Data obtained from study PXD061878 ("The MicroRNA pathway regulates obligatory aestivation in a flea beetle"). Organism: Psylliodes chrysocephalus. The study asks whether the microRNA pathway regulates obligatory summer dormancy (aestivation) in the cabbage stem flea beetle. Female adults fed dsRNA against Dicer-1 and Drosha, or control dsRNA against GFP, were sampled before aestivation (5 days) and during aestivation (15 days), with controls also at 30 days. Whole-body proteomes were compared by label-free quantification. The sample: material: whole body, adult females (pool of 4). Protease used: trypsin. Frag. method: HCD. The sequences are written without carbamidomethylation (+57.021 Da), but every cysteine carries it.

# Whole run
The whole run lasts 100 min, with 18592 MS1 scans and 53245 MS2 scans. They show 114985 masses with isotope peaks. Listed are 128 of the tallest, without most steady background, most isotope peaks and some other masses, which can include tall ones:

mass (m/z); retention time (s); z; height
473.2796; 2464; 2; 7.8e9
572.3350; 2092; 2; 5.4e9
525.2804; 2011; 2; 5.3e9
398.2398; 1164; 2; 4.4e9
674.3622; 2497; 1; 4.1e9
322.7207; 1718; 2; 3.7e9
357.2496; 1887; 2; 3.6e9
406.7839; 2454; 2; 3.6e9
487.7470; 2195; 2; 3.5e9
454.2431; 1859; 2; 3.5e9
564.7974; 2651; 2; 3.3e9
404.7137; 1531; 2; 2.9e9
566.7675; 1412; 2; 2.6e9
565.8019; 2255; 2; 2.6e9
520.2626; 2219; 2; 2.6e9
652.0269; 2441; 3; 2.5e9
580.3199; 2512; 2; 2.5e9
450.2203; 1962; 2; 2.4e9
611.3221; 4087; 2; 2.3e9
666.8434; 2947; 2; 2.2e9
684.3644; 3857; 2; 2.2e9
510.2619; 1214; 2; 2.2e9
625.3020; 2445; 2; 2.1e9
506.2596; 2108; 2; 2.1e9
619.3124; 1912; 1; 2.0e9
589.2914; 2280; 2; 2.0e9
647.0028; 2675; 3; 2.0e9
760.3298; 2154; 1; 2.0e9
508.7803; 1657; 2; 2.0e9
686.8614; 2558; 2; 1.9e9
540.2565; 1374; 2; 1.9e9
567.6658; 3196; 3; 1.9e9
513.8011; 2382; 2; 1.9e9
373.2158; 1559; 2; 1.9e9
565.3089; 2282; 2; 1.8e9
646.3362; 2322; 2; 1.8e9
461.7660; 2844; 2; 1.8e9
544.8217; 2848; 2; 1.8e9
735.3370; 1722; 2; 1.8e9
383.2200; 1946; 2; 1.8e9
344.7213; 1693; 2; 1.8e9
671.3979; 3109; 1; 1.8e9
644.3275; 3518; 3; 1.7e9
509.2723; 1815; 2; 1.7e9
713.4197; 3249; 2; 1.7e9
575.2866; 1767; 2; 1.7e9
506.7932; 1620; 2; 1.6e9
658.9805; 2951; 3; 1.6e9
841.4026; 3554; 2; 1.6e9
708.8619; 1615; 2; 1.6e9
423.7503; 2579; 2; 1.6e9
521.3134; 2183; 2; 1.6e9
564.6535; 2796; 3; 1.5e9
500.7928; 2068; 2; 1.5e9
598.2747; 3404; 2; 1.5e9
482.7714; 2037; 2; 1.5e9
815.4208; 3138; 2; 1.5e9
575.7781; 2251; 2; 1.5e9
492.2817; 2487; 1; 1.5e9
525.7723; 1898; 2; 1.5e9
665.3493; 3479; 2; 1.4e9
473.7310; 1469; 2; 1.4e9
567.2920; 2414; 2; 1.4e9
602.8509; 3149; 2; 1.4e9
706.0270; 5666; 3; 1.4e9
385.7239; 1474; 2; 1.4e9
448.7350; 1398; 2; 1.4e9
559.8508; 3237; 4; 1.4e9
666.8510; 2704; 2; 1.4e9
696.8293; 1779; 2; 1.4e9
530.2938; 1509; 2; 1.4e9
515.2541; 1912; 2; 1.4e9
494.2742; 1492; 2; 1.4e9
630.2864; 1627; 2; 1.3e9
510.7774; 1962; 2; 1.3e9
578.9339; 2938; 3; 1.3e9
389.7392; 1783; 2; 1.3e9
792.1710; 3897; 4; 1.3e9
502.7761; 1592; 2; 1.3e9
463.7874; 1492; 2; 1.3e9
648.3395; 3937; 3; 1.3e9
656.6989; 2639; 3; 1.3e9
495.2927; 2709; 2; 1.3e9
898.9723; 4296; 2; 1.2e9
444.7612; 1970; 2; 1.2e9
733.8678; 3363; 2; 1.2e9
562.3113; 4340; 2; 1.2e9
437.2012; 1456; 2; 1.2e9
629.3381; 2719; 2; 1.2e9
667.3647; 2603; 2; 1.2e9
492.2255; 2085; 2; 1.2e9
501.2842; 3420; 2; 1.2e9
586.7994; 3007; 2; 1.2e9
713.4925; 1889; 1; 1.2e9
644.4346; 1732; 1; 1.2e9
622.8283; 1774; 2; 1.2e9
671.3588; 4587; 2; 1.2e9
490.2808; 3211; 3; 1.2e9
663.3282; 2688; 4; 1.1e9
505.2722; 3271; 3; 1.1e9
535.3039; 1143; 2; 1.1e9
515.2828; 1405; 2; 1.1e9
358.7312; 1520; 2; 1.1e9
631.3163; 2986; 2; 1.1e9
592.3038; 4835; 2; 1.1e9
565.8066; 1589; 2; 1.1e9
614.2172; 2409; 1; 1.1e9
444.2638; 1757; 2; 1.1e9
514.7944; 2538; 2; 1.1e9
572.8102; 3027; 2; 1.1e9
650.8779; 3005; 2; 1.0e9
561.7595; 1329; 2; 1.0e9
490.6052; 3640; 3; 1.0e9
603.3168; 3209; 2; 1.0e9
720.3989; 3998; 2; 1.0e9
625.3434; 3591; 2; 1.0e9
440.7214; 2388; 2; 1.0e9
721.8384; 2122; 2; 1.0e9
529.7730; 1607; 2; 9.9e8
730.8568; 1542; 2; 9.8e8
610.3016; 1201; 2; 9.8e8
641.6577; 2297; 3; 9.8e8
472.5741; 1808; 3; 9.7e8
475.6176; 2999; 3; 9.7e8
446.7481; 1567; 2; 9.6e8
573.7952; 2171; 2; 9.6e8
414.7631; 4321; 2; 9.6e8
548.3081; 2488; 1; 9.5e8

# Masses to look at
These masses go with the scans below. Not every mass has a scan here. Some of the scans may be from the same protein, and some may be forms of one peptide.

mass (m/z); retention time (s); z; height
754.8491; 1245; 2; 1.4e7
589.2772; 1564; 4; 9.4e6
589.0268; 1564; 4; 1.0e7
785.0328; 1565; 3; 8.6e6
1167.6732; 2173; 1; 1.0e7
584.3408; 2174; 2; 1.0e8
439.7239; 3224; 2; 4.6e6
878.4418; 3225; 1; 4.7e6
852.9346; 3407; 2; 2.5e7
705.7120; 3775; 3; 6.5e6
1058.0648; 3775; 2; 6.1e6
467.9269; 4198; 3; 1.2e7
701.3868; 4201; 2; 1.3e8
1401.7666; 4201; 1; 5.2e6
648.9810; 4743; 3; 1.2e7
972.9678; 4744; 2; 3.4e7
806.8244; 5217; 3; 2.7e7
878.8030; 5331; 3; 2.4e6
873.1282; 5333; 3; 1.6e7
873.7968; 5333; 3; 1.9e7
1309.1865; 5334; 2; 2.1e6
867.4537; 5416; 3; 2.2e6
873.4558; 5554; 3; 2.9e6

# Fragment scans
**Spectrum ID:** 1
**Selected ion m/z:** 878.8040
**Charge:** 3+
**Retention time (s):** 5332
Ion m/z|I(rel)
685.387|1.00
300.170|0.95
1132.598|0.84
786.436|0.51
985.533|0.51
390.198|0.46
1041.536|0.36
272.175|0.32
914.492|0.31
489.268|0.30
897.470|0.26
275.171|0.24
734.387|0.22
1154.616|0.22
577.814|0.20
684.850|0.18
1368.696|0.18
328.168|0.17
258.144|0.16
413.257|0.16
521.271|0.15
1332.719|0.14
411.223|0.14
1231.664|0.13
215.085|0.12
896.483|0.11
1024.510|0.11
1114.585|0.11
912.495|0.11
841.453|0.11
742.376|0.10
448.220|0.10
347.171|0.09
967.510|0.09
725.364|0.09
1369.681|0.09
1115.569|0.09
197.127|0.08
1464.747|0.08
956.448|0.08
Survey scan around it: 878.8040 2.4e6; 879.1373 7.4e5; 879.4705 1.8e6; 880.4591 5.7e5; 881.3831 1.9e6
First choice: IWISNGGLAEIM(ox)TVFAQTPVVDQK via the M+1 peak (prob. 0.90)
Marked peaks: 275.171 (y2 +QK), 390.198 (y3 +D), 489.268 (y4 +V), 685.387 (y6 +PV), 786.436 (y7 +T), 914.492 (y8 +Q), 985.533 (y9 +A), 1132.598 (y10 +F), 1231.664 (y11 +V), 1332.719 (y12 +T), 300.170 (b2 +IW), 413.257 (b3 +I), 841.453 (b8), 912.495 (b9 +A), 1041.536 (b10 +E), 1154.616 (b11 +I), 258.144 (y2-NH3), 896.483 (y8-H2O), 897.470 (y8-NH3), 967.510 (y9-H2O), 1114.585 (y10-H2O), 1115.569 (y10-NH3), 1024.510 (b10-NH3), 272.175 (a2), 197.127 (internal PV), 347.171 (internal FAQ), 411.223 (internal PVVD), 448.220 (internal FAQT)

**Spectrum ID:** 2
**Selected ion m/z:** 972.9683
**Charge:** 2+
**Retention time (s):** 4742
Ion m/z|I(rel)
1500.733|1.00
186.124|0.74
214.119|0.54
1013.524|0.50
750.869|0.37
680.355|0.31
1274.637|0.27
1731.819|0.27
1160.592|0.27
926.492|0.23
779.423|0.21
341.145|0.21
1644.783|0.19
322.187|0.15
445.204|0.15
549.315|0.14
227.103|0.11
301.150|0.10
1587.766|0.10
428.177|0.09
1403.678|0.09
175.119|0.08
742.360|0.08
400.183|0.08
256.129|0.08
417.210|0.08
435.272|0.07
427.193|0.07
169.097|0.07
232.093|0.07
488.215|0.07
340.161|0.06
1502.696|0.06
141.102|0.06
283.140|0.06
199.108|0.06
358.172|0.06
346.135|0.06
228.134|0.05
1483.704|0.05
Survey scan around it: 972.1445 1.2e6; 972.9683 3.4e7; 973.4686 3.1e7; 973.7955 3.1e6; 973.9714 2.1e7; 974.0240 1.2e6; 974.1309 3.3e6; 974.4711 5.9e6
First choice: NVSGSPENFSFVMNIFR (prob. 0.99)
Marked peaks: 175.119 (y1 +R), 322.187 (y2 +F), 435.272 (y3 +I), 549.315 (y4 +N), 680.355 (y5 +M), 779.423 (y6 +V), 926.492 (y7 +F), 1013.524 (y8 +S), 1160.592 (y9 +F), 1274.637 (y10 +N), 1403.678 (y11 +E), 1500.733 (y12 +P), 750.869 (y12^2+), 1587.766 (y13 +S), 1644.783 (y14 +G), 1731.819 (y15 +S), 214.119 (b2 +NV), 301.150 (b3 +S), 358.172 (b4 +G), 445.204 (b5 +S), 1483.704 (y12-NH3), 742.360 (y12-NH3^2+), 283.140 (b3-H2O), 340.161 (b4-H2O), 341.145 (b4-NH3), 427.193 (b5-H2O), 428.177 (b5-NH3), 186.124 (a2), 417.210 (a5), 199.108 (internal PE-CO), 227.103 (internal PE), 228.134 (internal NI), 232.093 (internal SGS), 488.215 (internal PENF)

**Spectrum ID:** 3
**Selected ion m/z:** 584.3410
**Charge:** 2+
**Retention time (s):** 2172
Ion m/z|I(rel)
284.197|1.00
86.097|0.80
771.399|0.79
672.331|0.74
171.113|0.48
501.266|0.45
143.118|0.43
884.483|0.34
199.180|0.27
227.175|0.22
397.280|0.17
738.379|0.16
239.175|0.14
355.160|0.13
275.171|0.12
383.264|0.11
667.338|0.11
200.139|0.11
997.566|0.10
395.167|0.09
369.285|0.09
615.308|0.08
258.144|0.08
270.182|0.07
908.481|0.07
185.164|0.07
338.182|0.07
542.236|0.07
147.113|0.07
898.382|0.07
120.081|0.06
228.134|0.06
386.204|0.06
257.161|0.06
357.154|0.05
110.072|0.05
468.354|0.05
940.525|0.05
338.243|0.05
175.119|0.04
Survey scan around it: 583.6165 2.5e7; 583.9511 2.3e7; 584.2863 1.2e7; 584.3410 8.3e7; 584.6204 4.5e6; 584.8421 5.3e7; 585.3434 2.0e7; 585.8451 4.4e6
First choice: GILLVGNPEQK (prob. 0.99)
Marked peaks: 147.113 (y1 +K), 275.171 (y2 +Q), 501.266 (y4 +PE), 615.308 (y5 +N), 672.331 (y6 +G), 771.399 (y7 +V), 386.204 (y7^2+), 884.483 (y8 +L), 997.566 (y9 +L), 171.113 (b2 +GI), 284.197 (b3 +L), 397.280 (b4 +L), 257.161 (y2-H2O), 258.144 (y2-NH3), 143.118 (a2), 369.285 (a4), 199.180 (internal IL-CO), 227.175 (internal IL), 270.182 (internal LVG), 355.160 (internal PEQ), 383.264 (internal LLVG), 86.097 (imm L/I)
Probably mixed in: HGEAFNGQGLASLEYR [z=3] - 175.119 (y1), 338.182 (y2), 395.167 (b4), 542.236 (b5), 667.338 (y5), 738.379 (y6), 898.382 (b9), 908.481 (y8)

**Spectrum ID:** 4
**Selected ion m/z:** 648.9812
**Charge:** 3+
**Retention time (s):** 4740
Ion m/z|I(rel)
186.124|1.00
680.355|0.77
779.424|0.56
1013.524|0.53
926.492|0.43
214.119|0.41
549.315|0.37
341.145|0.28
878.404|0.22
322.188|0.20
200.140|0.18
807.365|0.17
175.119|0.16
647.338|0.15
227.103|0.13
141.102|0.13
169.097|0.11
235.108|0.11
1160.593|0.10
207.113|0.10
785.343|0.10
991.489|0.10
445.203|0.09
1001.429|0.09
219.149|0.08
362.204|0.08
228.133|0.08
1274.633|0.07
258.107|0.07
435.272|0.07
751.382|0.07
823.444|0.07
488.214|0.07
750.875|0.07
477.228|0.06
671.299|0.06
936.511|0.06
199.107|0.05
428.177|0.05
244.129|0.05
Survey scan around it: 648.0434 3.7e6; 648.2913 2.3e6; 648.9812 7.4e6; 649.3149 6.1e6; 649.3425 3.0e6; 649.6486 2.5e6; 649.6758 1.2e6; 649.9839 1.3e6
The same neutral mass as scan 2, at another charge and at about the same time. Recurring here: scan 2's y4, y5, y6, y7, y8, y9, y10 and y12^2+.
First choice: NVSGSPENFSFVMNIFR (prob. 0.99)
Marked peaks: 175.119 (y1 +R), 322.188 (y2 +F), 435.272 (y3 +I), 549.315 (y4 +N), 680.355 (y5 +M), 779.424 (y6 +V), 926.492 (y7 +F), 1013.524 (y8 +S), 1160.593 (y9 +F), 1274.633 (y10 +N), 750.875 (y12^2+ +PE), 214.119 (b2 +NV), 445.203 (b5 +SGS), 671.299 (b7 +PE), 785.343 (b8 +N), 341.145 (b4-NH3), 428.177 (b5-NH3), 1001.429 (b10-H2O), 186.124 (a2), 199.107 (internal PE-CO), 200.140 (internal NI-CO), 207.113 (internal FS-CO), 227.103 (internal PE), 228.133 (internal NI), 235.108 (internal FS), 244.129 (internal VSG), 488.214 (internal PENF), 751.382 (y12^2+ 13C)

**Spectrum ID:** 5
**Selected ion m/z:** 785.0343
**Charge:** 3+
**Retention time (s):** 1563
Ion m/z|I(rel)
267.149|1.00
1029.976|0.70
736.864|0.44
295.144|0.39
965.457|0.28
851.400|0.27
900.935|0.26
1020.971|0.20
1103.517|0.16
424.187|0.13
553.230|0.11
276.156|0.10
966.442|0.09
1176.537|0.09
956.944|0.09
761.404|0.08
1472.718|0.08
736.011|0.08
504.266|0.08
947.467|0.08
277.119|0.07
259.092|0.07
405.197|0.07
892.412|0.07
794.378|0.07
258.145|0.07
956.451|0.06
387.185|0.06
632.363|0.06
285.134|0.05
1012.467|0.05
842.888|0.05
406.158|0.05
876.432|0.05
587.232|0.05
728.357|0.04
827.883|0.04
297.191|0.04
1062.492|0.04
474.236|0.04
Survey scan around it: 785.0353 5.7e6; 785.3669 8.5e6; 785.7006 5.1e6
First choice: FFEEVNDPAKNDADEKVEEK (prob. 0.99)
Marked peaks: 276.156 (y2 +EK), 405.197 (y3 +E), 504.266 (y4 +V), 632.363 (y5 +K), 761.404 (y6 +E), 876.432 (y7 +D), 947.467 (y8 +A), 474.236 (y8^2+), 1062.492 (y9 +D), 1176.537 (y10 +N), 1472.718 (y13 +PAK), 736.864 (y13^2+), 794.378 (y14^2+ +D), 851.400 (y15^2+ +N), 900.935 (y16^2+ +V), 965.457 (y17^2+ +E), 1029.976 (y18^2+ +E), 1103.517 (y19^2+ +F), 736.011 (y19^3+), 295.144 (b2 +FF), 424.187 (b3 +E), 553.230 (b4 +E), 258.145 (y2-H2O), 387.185 (y3-H2O), 728.357 (y13-NH3^2+), 842.888 (y15-NH3^2+), 956.451 (y17-H2O^2+), 956.944 (y17-NH3^2+), 1020.971 (y18-H2O^2+), 966.442 (b17-NH3^2+), 267.149 (a2), 259.092 (internal EE), 277.119 (internal FE), 297.191 (internal PAK), 406.158 (internal FEE)

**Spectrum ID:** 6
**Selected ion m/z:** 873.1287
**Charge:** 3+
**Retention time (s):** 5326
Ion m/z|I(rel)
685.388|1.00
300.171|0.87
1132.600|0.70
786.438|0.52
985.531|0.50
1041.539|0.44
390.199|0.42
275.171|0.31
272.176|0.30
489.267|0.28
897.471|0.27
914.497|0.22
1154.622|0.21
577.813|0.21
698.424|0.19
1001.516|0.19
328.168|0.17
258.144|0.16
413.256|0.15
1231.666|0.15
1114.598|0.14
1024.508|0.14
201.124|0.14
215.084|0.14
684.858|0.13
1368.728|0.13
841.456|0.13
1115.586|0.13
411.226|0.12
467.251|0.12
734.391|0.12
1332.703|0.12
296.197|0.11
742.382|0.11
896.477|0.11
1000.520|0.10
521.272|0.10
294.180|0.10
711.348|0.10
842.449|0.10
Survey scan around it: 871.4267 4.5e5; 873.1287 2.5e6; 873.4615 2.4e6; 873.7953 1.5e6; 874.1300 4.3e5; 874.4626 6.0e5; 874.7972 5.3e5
First choice: IWISNGGLAEIMTVFAQTPVVDQK (prob. 0.99)
Marked peaks: 275.171 (y2 +QK), 390.199 (y3 +D), 489.267 (y4 +V), 685.388 (y6 +PV), 786.438 (y7 +T), 914.497 (y8 +Q), 985.531 (y9 +A), 1132.600 (y10 +F), 1231.666 (y11 +V), 300.171 (b2 +IW), 413.256 (b3 +I), 841.456 (b8), 1041.539 (b10 +AE), 1154.622 (b11 +I), 258.144 (y2-NH3), 896.477 (y8-H2O), 897.471 (y8-NH3), 1114.598 (y10-H2O), 711.348 (b7-NH3), 1024.508 (b10-NH3), 272.176 (a2), 201.124 (internal IS), 296.197 (internal PVV), 411.226 (internal PVVD)

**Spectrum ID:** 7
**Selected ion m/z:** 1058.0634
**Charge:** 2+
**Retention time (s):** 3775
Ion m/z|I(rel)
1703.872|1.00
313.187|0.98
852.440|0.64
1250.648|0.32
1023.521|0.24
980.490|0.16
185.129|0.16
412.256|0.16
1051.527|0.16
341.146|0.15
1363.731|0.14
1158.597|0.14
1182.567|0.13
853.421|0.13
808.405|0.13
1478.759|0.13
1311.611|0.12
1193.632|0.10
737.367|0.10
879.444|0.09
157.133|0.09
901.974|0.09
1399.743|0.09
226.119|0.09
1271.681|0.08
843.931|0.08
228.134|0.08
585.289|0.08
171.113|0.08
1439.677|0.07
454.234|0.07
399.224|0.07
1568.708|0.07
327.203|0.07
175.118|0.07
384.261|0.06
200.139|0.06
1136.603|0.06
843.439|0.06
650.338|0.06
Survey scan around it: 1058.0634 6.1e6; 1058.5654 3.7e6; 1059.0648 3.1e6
First choice: ALQVPQDLGGLGLTNTQYAR (prob. 0.99)
Marked peaks: 175.118 (y1 +R), 853.421 (y7), 1023.521 (y9 +GL), 1136.603 (y10 +L), 1193.632 (y11 +G), 1250.648 (y12 +G), 1478.759 (y14 +DL), 1703.872 (y16 +PQ), 852.440 (y16^2+), 901.974 (y17^2+ +V), 185.129 (b2 +AL), 313.187 (b3 +Q), 412.256 (b4 +V), 843.439 (y16-H2O^2+), 843.931 (y16-NH3^2+), 157.133 (a2), 384.261 (a4), 171.113 (internal LG), 200.139 (internal QV-CO), 226.119 (internal PQ), 228.134 (internal QV), 341.146 (internal PQD)

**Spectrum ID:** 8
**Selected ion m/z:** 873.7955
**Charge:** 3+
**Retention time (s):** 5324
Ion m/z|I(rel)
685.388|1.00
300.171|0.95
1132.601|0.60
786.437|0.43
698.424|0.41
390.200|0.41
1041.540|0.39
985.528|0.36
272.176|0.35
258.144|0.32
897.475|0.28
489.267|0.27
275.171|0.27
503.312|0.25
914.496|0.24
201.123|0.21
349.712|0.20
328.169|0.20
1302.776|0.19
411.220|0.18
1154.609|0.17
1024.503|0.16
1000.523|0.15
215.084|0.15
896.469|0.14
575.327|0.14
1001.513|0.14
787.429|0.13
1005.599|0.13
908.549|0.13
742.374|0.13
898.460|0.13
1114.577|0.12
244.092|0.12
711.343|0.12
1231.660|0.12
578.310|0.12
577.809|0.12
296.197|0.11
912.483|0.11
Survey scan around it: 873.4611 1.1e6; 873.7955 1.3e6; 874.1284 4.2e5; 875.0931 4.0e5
First choice: IWISNGGLAEIMTVFAQTPVVDQK via the M+2 peak (prob. 0.99)
Marked peaks: 275.171 (y2 +QK), 390.200 (y3 +D), 489.267 (y4 +V), 685.388 (y6 +PV), 786.437 (y7 +T), 914.496 (y8 +Q), 985.528 (y9 +A), 1132.601 (y10 +F), 1231.660 (y11 +V), 300.171 (b2 +IW), 912.483 (b9), 1041.540 (b10 +E), 1154.609 (b11 +I), 258.144 (y2-NH3), 897.475 (y8-NH3), 1114.577 (y10-H2O), 711.343 (b7-NH3), 1024.503 (b10-NH3), 272.176 (a2), 201.123 (internal IS), 244.092 (internal DQ), 296.197 (internal PVV)

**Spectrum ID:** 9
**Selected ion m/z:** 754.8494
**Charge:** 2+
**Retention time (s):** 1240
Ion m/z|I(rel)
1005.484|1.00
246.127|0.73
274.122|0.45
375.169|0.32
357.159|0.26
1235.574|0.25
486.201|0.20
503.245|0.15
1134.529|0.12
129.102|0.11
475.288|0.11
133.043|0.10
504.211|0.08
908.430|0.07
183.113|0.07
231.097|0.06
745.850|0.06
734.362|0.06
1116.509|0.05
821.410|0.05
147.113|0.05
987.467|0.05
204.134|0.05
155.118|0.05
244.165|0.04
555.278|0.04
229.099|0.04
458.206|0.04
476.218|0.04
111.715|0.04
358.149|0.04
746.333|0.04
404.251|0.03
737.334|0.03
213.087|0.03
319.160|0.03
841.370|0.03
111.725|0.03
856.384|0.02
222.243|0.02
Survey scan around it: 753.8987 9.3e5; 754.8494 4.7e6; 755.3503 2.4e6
First choice: CLTEPSSGSDAGSIK (prob. 0.99)
Marked peaks: 147.113 (y1 +K), 404.251 (y4 +GSI), 475.288 (y5 +A), 734.362 (y8 +GSD), 908.430 (y10 +SS), 1005.484 (y11 +P), 503.245 (y11^2+), 1134.529 (y12 +E), 1235.574 (y13 +T), 274.122 (b2 +CL), 375.169 (b3 +T), 504.211 (b4 +E), 129.102 (y1-H2O), 987.467 (y11-H2O), 1116.509 (y12-H2O), 357.159 (b3-H2O), 486.201 (b4-H2O), 133.043 (a1), 246.127 (a2), 476.218 (a4), 745.850 (p-H2O^2+), 746.333 (p-NH3^2+), 213.087 (internal TE-H2O), 231.097 (internal TE)

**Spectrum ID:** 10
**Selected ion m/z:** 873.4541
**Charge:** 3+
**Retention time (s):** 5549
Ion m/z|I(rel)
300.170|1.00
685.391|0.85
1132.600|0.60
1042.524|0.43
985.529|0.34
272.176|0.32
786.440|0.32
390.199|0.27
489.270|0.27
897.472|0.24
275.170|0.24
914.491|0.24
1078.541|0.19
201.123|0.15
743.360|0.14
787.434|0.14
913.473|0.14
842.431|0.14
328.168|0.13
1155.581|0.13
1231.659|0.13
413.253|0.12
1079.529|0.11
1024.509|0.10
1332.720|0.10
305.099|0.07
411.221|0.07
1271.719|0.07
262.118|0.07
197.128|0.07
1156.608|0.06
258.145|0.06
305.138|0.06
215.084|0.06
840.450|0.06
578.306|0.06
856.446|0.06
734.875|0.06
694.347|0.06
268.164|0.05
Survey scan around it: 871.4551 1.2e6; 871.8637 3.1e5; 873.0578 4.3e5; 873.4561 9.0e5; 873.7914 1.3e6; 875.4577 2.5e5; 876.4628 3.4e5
Compared with scan 6, this peptide measures about 0.98 Da heavier. Recurring here: that scan's y3, y4, y6, y7, y8, y9, y10 and y11. Moved by the same mass: scan 6's b8 to 842.431, b10 to 1042.524, b11 to 1155.581.
First choice: IWISN(deam)GGLAEIMTVFAQTPVVDQK (prob. 0.90)
Marked peaks: 275.170 (y2 +QK), 390.199 (y3 +D), 489.270 (y4 +V), 685.391 (y6 +PV), 786.440 (y7 +T), 914.491 (y8 +Q), 985.529 (y9 +A), 1132.600 (y10 +F), 1231.659 (y11 +V), 1332.720 (y12 +T), 300.170 (b2 +IW), 413.253 (b3 +I), 842.431 (b8), 913.473 (b9 +A), 1042.524 (b10 +E), 1155.581 (b11 +I), 258.145 (y2-NH3), 897.472 (y8-NH3), 1024.509 (b10-H2O), 272.176 (a2), 197.128 (internal PV), 201.123 (internal IS), 411.221 (internal PVVD)

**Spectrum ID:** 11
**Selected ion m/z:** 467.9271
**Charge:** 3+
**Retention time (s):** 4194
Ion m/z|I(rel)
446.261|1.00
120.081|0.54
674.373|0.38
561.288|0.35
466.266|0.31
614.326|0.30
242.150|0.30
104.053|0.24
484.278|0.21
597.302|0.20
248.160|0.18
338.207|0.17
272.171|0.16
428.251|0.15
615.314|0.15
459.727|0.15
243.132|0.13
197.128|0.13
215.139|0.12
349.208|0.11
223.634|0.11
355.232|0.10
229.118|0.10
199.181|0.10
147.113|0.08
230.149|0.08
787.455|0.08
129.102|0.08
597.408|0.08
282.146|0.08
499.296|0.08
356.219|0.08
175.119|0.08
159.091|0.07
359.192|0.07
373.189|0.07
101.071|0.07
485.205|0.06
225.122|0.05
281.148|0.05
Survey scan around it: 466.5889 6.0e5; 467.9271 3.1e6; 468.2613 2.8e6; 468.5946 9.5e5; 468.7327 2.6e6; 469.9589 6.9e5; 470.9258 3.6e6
First choice: ELLQMLIDPTTK (prob. 0.99)
Marked peaks: 147.113 (y1 +K), 248.160 (y2 +T), 349.208 (y3 +T), 446.261 (y4 +P), 223.634 (y4^2+), 561.288 (y5 +D), 281.148 (y5^2+), 674.373 (y6 +I), 787.455 (y7 +L), 243.132 (b2 +EL), 356.219 (b3 +L), 484.278 (b4 +Q), 615.314 (b5 +M), 129.102 (y1-H2O), 230.149 (y2-H2O), 428.251 (y4-H2O), 225.122 (b2-H2O), 338.207 (b3-H2O), 466.266 (b4-H2O), 597.302 (b5-H2O), 215.139 (a2), 229.118 (internal ID), 242.150 (internal LQ), 355.232 (internal LLQ), 373.189 (internal LQM), 101.071 (imm Q), 104.053 (imm M)

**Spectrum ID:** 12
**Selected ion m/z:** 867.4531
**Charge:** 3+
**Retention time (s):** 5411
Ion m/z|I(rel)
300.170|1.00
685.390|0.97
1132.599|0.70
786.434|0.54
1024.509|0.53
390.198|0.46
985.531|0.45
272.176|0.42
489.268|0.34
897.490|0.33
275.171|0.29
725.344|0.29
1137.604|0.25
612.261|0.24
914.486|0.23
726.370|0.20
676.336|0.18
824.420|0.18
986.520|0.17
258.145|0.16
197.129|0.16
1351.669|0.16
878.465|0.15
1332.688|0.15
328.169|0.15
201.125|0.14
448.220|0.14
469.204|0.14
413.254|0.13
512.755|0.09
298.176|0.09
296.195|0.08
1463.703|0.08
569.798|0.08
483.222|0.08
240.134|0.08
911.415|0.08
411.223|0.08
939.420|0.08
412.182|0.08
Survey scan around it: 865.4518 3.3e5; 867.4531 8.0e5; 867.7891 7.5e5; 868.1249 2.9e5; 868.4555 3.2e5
Relative to scan 6, the neutral mass is about 17.03 Da lighter. The peaks in common include scan 6's y2, y3, y4, y6, y7, y8, y9 and y10. Shifted by that mass: scan 6's b10 to 1024.509.
First choice: IWISN(-nh3)GGLAEIMTVFAQTPVVDQK (prob. 0.70)
Marked peaks: 275.171 (y2 +QK), 390.198 (y3 +D), 489.268 (y4 +V), 685.390 (y6 +PV), 786.434 (y7 +T), 914.486 (y8 +Q), 985.531 (y9 +A), 1132.599 (y10 +F), 300.170 (b2 +IW), 413.254 (b3 +I), 1024.509 (b10), 258.145 (y2-NH3), 1351.669 (b13-H2O), 272.176 (a2), 197.129 (internal PV), 201.125 (internal IS), 296.195 (internal PVV), 298.176 (internal TPV), 411.223 (internal PVVD), 448.220 (internal FAQT)

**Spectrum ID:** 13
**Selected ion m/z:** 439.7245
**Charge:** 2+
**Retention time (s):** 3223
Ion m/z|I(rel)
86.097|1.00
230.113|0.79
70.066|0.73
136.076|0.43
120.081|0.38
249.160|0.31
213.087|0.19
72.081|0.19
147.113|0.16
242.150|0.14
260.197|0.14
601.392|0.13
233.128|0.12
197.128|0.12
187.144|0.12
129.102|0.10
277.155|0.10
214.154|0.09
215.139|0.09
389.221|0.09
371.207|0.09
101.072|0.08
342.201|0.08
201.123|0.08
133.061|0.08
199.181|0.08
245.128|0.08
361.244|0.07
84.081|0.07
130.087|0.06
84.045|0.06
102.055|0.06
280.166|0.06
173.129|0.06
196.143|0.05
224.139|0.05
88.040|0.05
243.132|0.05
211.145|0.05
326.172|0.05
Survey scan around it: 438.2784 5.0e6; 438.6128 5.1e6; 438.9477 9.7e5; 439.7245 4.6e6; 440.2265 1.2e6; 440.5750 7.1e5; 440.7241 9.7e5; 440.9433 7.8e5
First choice: QIFPYPN (prob. 0.85)
Marked peaks: 133.061 (y1 +N), 230.113 (y2 +P), 242.150 (b2 +QI), 389.221 (b3 +F), 213.087 (y2-NH3), 224.139 (b2-H2O), 371.207 (b3-H2O), 101.072 (a1), 214.154 (a2), 245.128 (internal FP), 70.066 (imm P), 84.045 (imm Q-NH3), 86.097 (imm L/I), 120.081 (imm F), 136.076 (imm Y)

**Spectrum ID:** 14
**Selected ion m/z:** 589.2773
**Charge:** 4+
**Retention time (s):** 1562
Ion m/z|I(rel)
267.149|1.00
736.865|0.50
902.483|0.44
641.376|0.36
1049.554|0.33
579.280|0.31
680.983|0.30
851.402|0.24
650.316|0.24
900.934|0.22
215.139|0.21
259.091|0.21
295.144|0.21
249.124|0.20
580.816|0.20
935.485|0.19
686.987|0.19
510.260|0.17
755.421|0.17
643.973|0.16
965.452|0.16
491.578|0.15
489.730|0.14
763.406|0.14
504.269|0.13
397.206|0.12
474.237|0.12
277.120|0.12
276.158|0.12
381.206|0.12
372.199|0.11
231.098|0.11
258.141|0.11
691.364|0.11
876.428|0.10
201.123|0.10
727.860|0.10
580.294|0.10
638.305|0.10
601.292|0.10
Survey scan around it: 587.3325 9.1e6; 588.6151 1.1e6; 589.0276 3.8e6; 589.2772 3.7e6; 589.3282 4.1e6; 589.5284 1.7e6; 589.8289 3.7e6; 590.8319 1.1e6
First choice: FFEEVNDPAKNDADEKVEEK via the M+1 peak (prob. 0.99)
Marked peaks: 276.158 (y2 +EK), 504.269 (y4 +VE), 381.206 (y6^2+ +EK), 876.428 (y7 +D), 474.237 (y8^2+ +A), 736.865 (y13^2+), 491.578 (y13^3+), 851.402 (y15^2+ +ND), 900.934 (y16^2+ +V), 965.452 (y17^2+ +E), 643.973 (y17^3+), 686.987 (y18^3+ +E), 295.144 (b2 +FF), 258.141 (y2-H2O), 372.199 (y6-H2O^2+), 727.860 (y13-H2O^2+), 267.149 (a2), 231.098 (internal EE-CO), 249.124 (internal FE-CO), 259.091 (internal EE), 277.120 (internal FE)

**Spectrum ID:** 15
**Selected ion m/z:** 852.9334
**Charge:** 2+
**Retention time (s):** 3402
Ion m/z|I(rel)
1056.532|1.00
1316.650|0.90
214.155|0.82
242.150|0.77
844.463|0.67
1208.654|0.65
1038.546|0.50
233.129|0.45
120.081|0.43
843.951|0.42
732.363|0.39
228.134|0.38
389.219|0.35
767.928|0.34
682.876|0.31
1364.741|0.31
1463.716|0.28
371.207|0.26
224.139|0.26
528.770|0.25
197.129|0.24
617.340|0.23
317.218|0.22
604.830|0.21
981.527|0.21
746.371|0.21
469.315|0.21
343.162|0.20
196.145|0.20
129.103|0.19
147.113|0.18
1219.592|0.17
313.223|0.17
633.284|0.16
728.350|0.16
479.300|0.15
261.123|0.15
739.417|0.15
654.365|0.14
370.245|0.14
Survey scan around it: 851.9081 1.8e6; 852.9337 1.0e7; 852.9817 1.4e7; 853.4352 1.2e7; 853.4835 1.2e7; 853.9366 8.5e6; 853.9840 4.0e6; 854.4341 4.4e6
Relative to scan 13, this peptide measures about 826.42 Da heavier. The peaks in common include scan 13's b2 and b3. Shifted by that mass: scan 13's y2 to 1056.532 (y9 here).
First choice: QIFPYPNVLNDEQK (prob. 0.99)
Marked peaks: 147.113 (y1 +K), 633.284 (y5), 746.371 (y6 +L), 1056.532 (y9 +PNV), 528.770 (y9^2+), 1219.592 (y10 +Y), 1316.650 (y11 +P), 1463.716 (y12 +F), 732.363 (y12^2+), 242.150 (b2 +QI), 389.219 (b3 +F), 129.103 (y1-H2O), 224.139 (b2-H2O), 371.207 (b3-H2O), 214.155 (a2), 228.134 (internal LN), 233.129 (internal PY-CO), 261.123 (internal PY), 343.162 (internal LND), 120.081 (imm F)

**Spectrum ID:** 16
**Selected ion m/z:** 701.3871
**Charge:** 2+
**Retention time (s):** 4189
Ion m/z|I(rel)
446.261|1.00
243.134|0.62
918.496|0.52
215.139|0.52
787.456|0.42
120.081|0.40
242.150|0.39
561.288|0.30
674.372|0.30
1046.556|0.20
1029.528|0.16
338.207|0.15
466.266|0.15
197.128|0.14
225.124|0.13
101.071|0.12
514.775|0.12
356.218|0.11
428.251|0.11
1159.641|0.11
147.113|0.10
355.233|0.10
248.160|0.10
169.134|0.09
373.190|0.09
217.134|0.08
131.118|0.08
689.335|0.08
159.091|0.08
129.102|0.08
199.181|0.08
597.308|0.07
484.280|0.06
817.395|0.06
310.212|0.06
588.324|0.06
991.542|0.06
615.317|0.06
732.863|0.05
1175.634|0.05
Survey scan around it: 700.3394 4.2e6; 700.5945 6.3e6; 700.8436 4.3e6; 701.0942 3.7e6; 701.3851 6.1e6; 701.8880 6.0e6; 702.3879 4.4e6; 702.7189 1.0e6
The same neutral mass as scan 11, in a different charge state and at about the same time. The peaks in common include that scan's b4, b5, y1, y2, y4, y5, y6 and y7.
First choice: ELLQMLIDPTTK (prob. 0.99)
Marked peaks: 147.113 (y1 +K), 248.160 (y2 +T), 446.261 (y4 +PT), 561.288 (y5 +D), 674.372 (y6 +I), 787.456 (y7 +L), 918.496 (y8 +M), 1046.556 (y9 +Q), 1159.641 (y10 +L), 243.134 (b2 +EL), 356.218 (b3 +L), 484.280 (b4 +Q), 615.317 (b5 +M), 129.102 (y1-H2O), 428.251 (y4-H2O), 1029.528 (y9-NH3), 514.775 (y9-H2O^2+), 225.124 (b2-H2O), 338.207 (b3-H2O), 466.266 (b4-H2O), 597.308 (b5-H2O), 215.139 (a2), 242.150 (internal LQ), 355.233 (internal LLQ), 373.190 (internal LQM), 101.071 (imm Q)

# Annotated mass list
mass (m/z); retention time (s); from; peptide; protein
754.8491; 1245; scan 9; CLTEPSSGSDAGSIK; Very long-chain specific acyl-CoA dehydrogenase, mitochondrial (A0A9P0CMP5)
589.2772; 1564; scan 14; FFEEVNDPAKNDADEKVEEK via the M+1 peak; Very long-chain specific acyl-CoA dehydrogenase, mitochondrial (A0A9P0CMP5)
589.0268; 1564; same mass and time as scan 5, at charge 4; FFEEVNDPAKNDADEKVEEK; Very long-chain specific acyl-CoA dehydrogenase, mitochondrial (A0A9P0CMP5)
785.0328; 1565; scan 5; FFEEVNDPAKNDADEKVEEK; Very long-chain specific acyl-CoA dehydrogenase, mitochondrial (A0A9P0CMP5)
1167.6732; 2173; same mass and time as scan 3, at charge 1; GILLVGNPEQK; Very long-chain specific acyl-CoA dehydrogenase, mitochondrial (A0A9P0CMP5)
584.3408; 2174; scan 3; GILLVGNPEQK; Very long-chain specific acyl-CoA dehydrogenase, mitochondrial (A0A9P0CMP5)
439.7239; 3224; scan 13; QIFPYPN; Very long-chain specific acyl-CoA dehydrogenase, mitochondrial (A0A9P0CMP5)
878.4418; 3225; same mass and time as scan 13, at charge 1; QIFPYPN; Very long-chain specific acyl-CoA dehydrogenase, mitochondrial (A0A9P0CMP5)
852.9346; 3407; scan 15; QIFPYPNVLNDEQK; Very long-chain specific acyl-CoA dehydrogenase, mitochondrial (A0A9P0CMP5)
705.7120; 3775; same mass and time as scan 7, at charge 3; ALQVPQDLGGLGLTNTQYAR; Very long-chain specific acyl-CoA dehydrogenase, mitochondrial (A0A9P0CMP5)
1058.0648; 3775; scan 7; ALQVPQDLGGLGLTNTQYAR; Very long-chain specific acyl-CoA dehydrogenase, mitochondrial (A0A9P0CMP5)
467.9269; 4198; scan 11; ELLQMLIDPTTK; Very long-chain specific acyl-CoA dehydrogenase, mitochondrial (A0A9P0CMP5)
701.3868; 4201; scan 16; ELLQMLIDPTTK; Very long-chain specific acyl-CoA dehydrogenase, mitochondrial (A0A9P0CMP5)
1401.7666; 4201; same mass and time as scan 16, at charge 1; ELLQMLIDPTTK; Very long-chain specific acyl-CoA dehydrogenase, mitochondrial (A0A9P0CMP5)
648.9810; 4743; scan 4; NVSGSPENFSFVMNIFR; Very long-chain specific acyl-CoA dehydrogenase, mitochondrial (A0A9P0CMP5)
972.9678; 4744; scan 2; NVSGSPENFSFVMNIFR; Very long-chain specific acyl-CoA dehydrogenase, mitochondrial (A0A9P0CMP5)
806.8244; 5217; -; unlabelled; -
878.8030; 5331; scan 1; IWISNGGLAEIM(ox)TVFAQTPVVDQK via the M+1 peak; Very long-chain specific acyl-CoA dehydrogenase, mitochondrial (A0A9P0CMP5)
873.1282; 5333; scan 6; IWISNGGLAEIMTVFAQTPVVDQK; Very long-chain specific acyl-CoA dehydrogenase, mitochondrial (A0A9P0CMP5)
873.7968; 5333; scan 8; IWISNGGLAEIMTVFAQTPVVDQK via the M+2 peak; Very long-chain specific acyl-CoA dehydrogenase, mitochondrial (A0A9P0CMP5)
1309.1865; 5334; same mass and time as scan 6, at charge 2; IWISNGGLAEIMTVFAQTPVVDQK; Very long-chain specific acyl-CoA dehydrogenase, mitochondrial (A0A9P0CMP5)
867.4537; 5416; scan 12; IWISN(-nh3)GGLAEIMTVFAQTPVVDQK (uncertain); Very long-chain specific acyl-CoA dehydrogenase, mitochondrial (A0A9P0CMP5), if the peptide is right
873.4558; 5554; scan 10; IWISN(deam)GGLAEIMTVFAQTPVVDQK; Very long-chain specific acyl-CoA dehydrogenase, mitochondrial (A0A9P0CMP5)

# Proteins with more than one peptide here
- Scans 1, 2, 3, 4, 5, 6, 7, 8, 9, 10, 11, 13, 14, 15 and 16: 9 peptides of Very long-chain specific acyl-CoA dehydrogenase, mitochondrial (PSYICH_LOCUS4411, A0A9P0CMP5). These scans cover residues 40-56, 63-108, 120-139, 165-175, 191-205 and 224-247 of its 630 residues. Scan 12 may belong here too.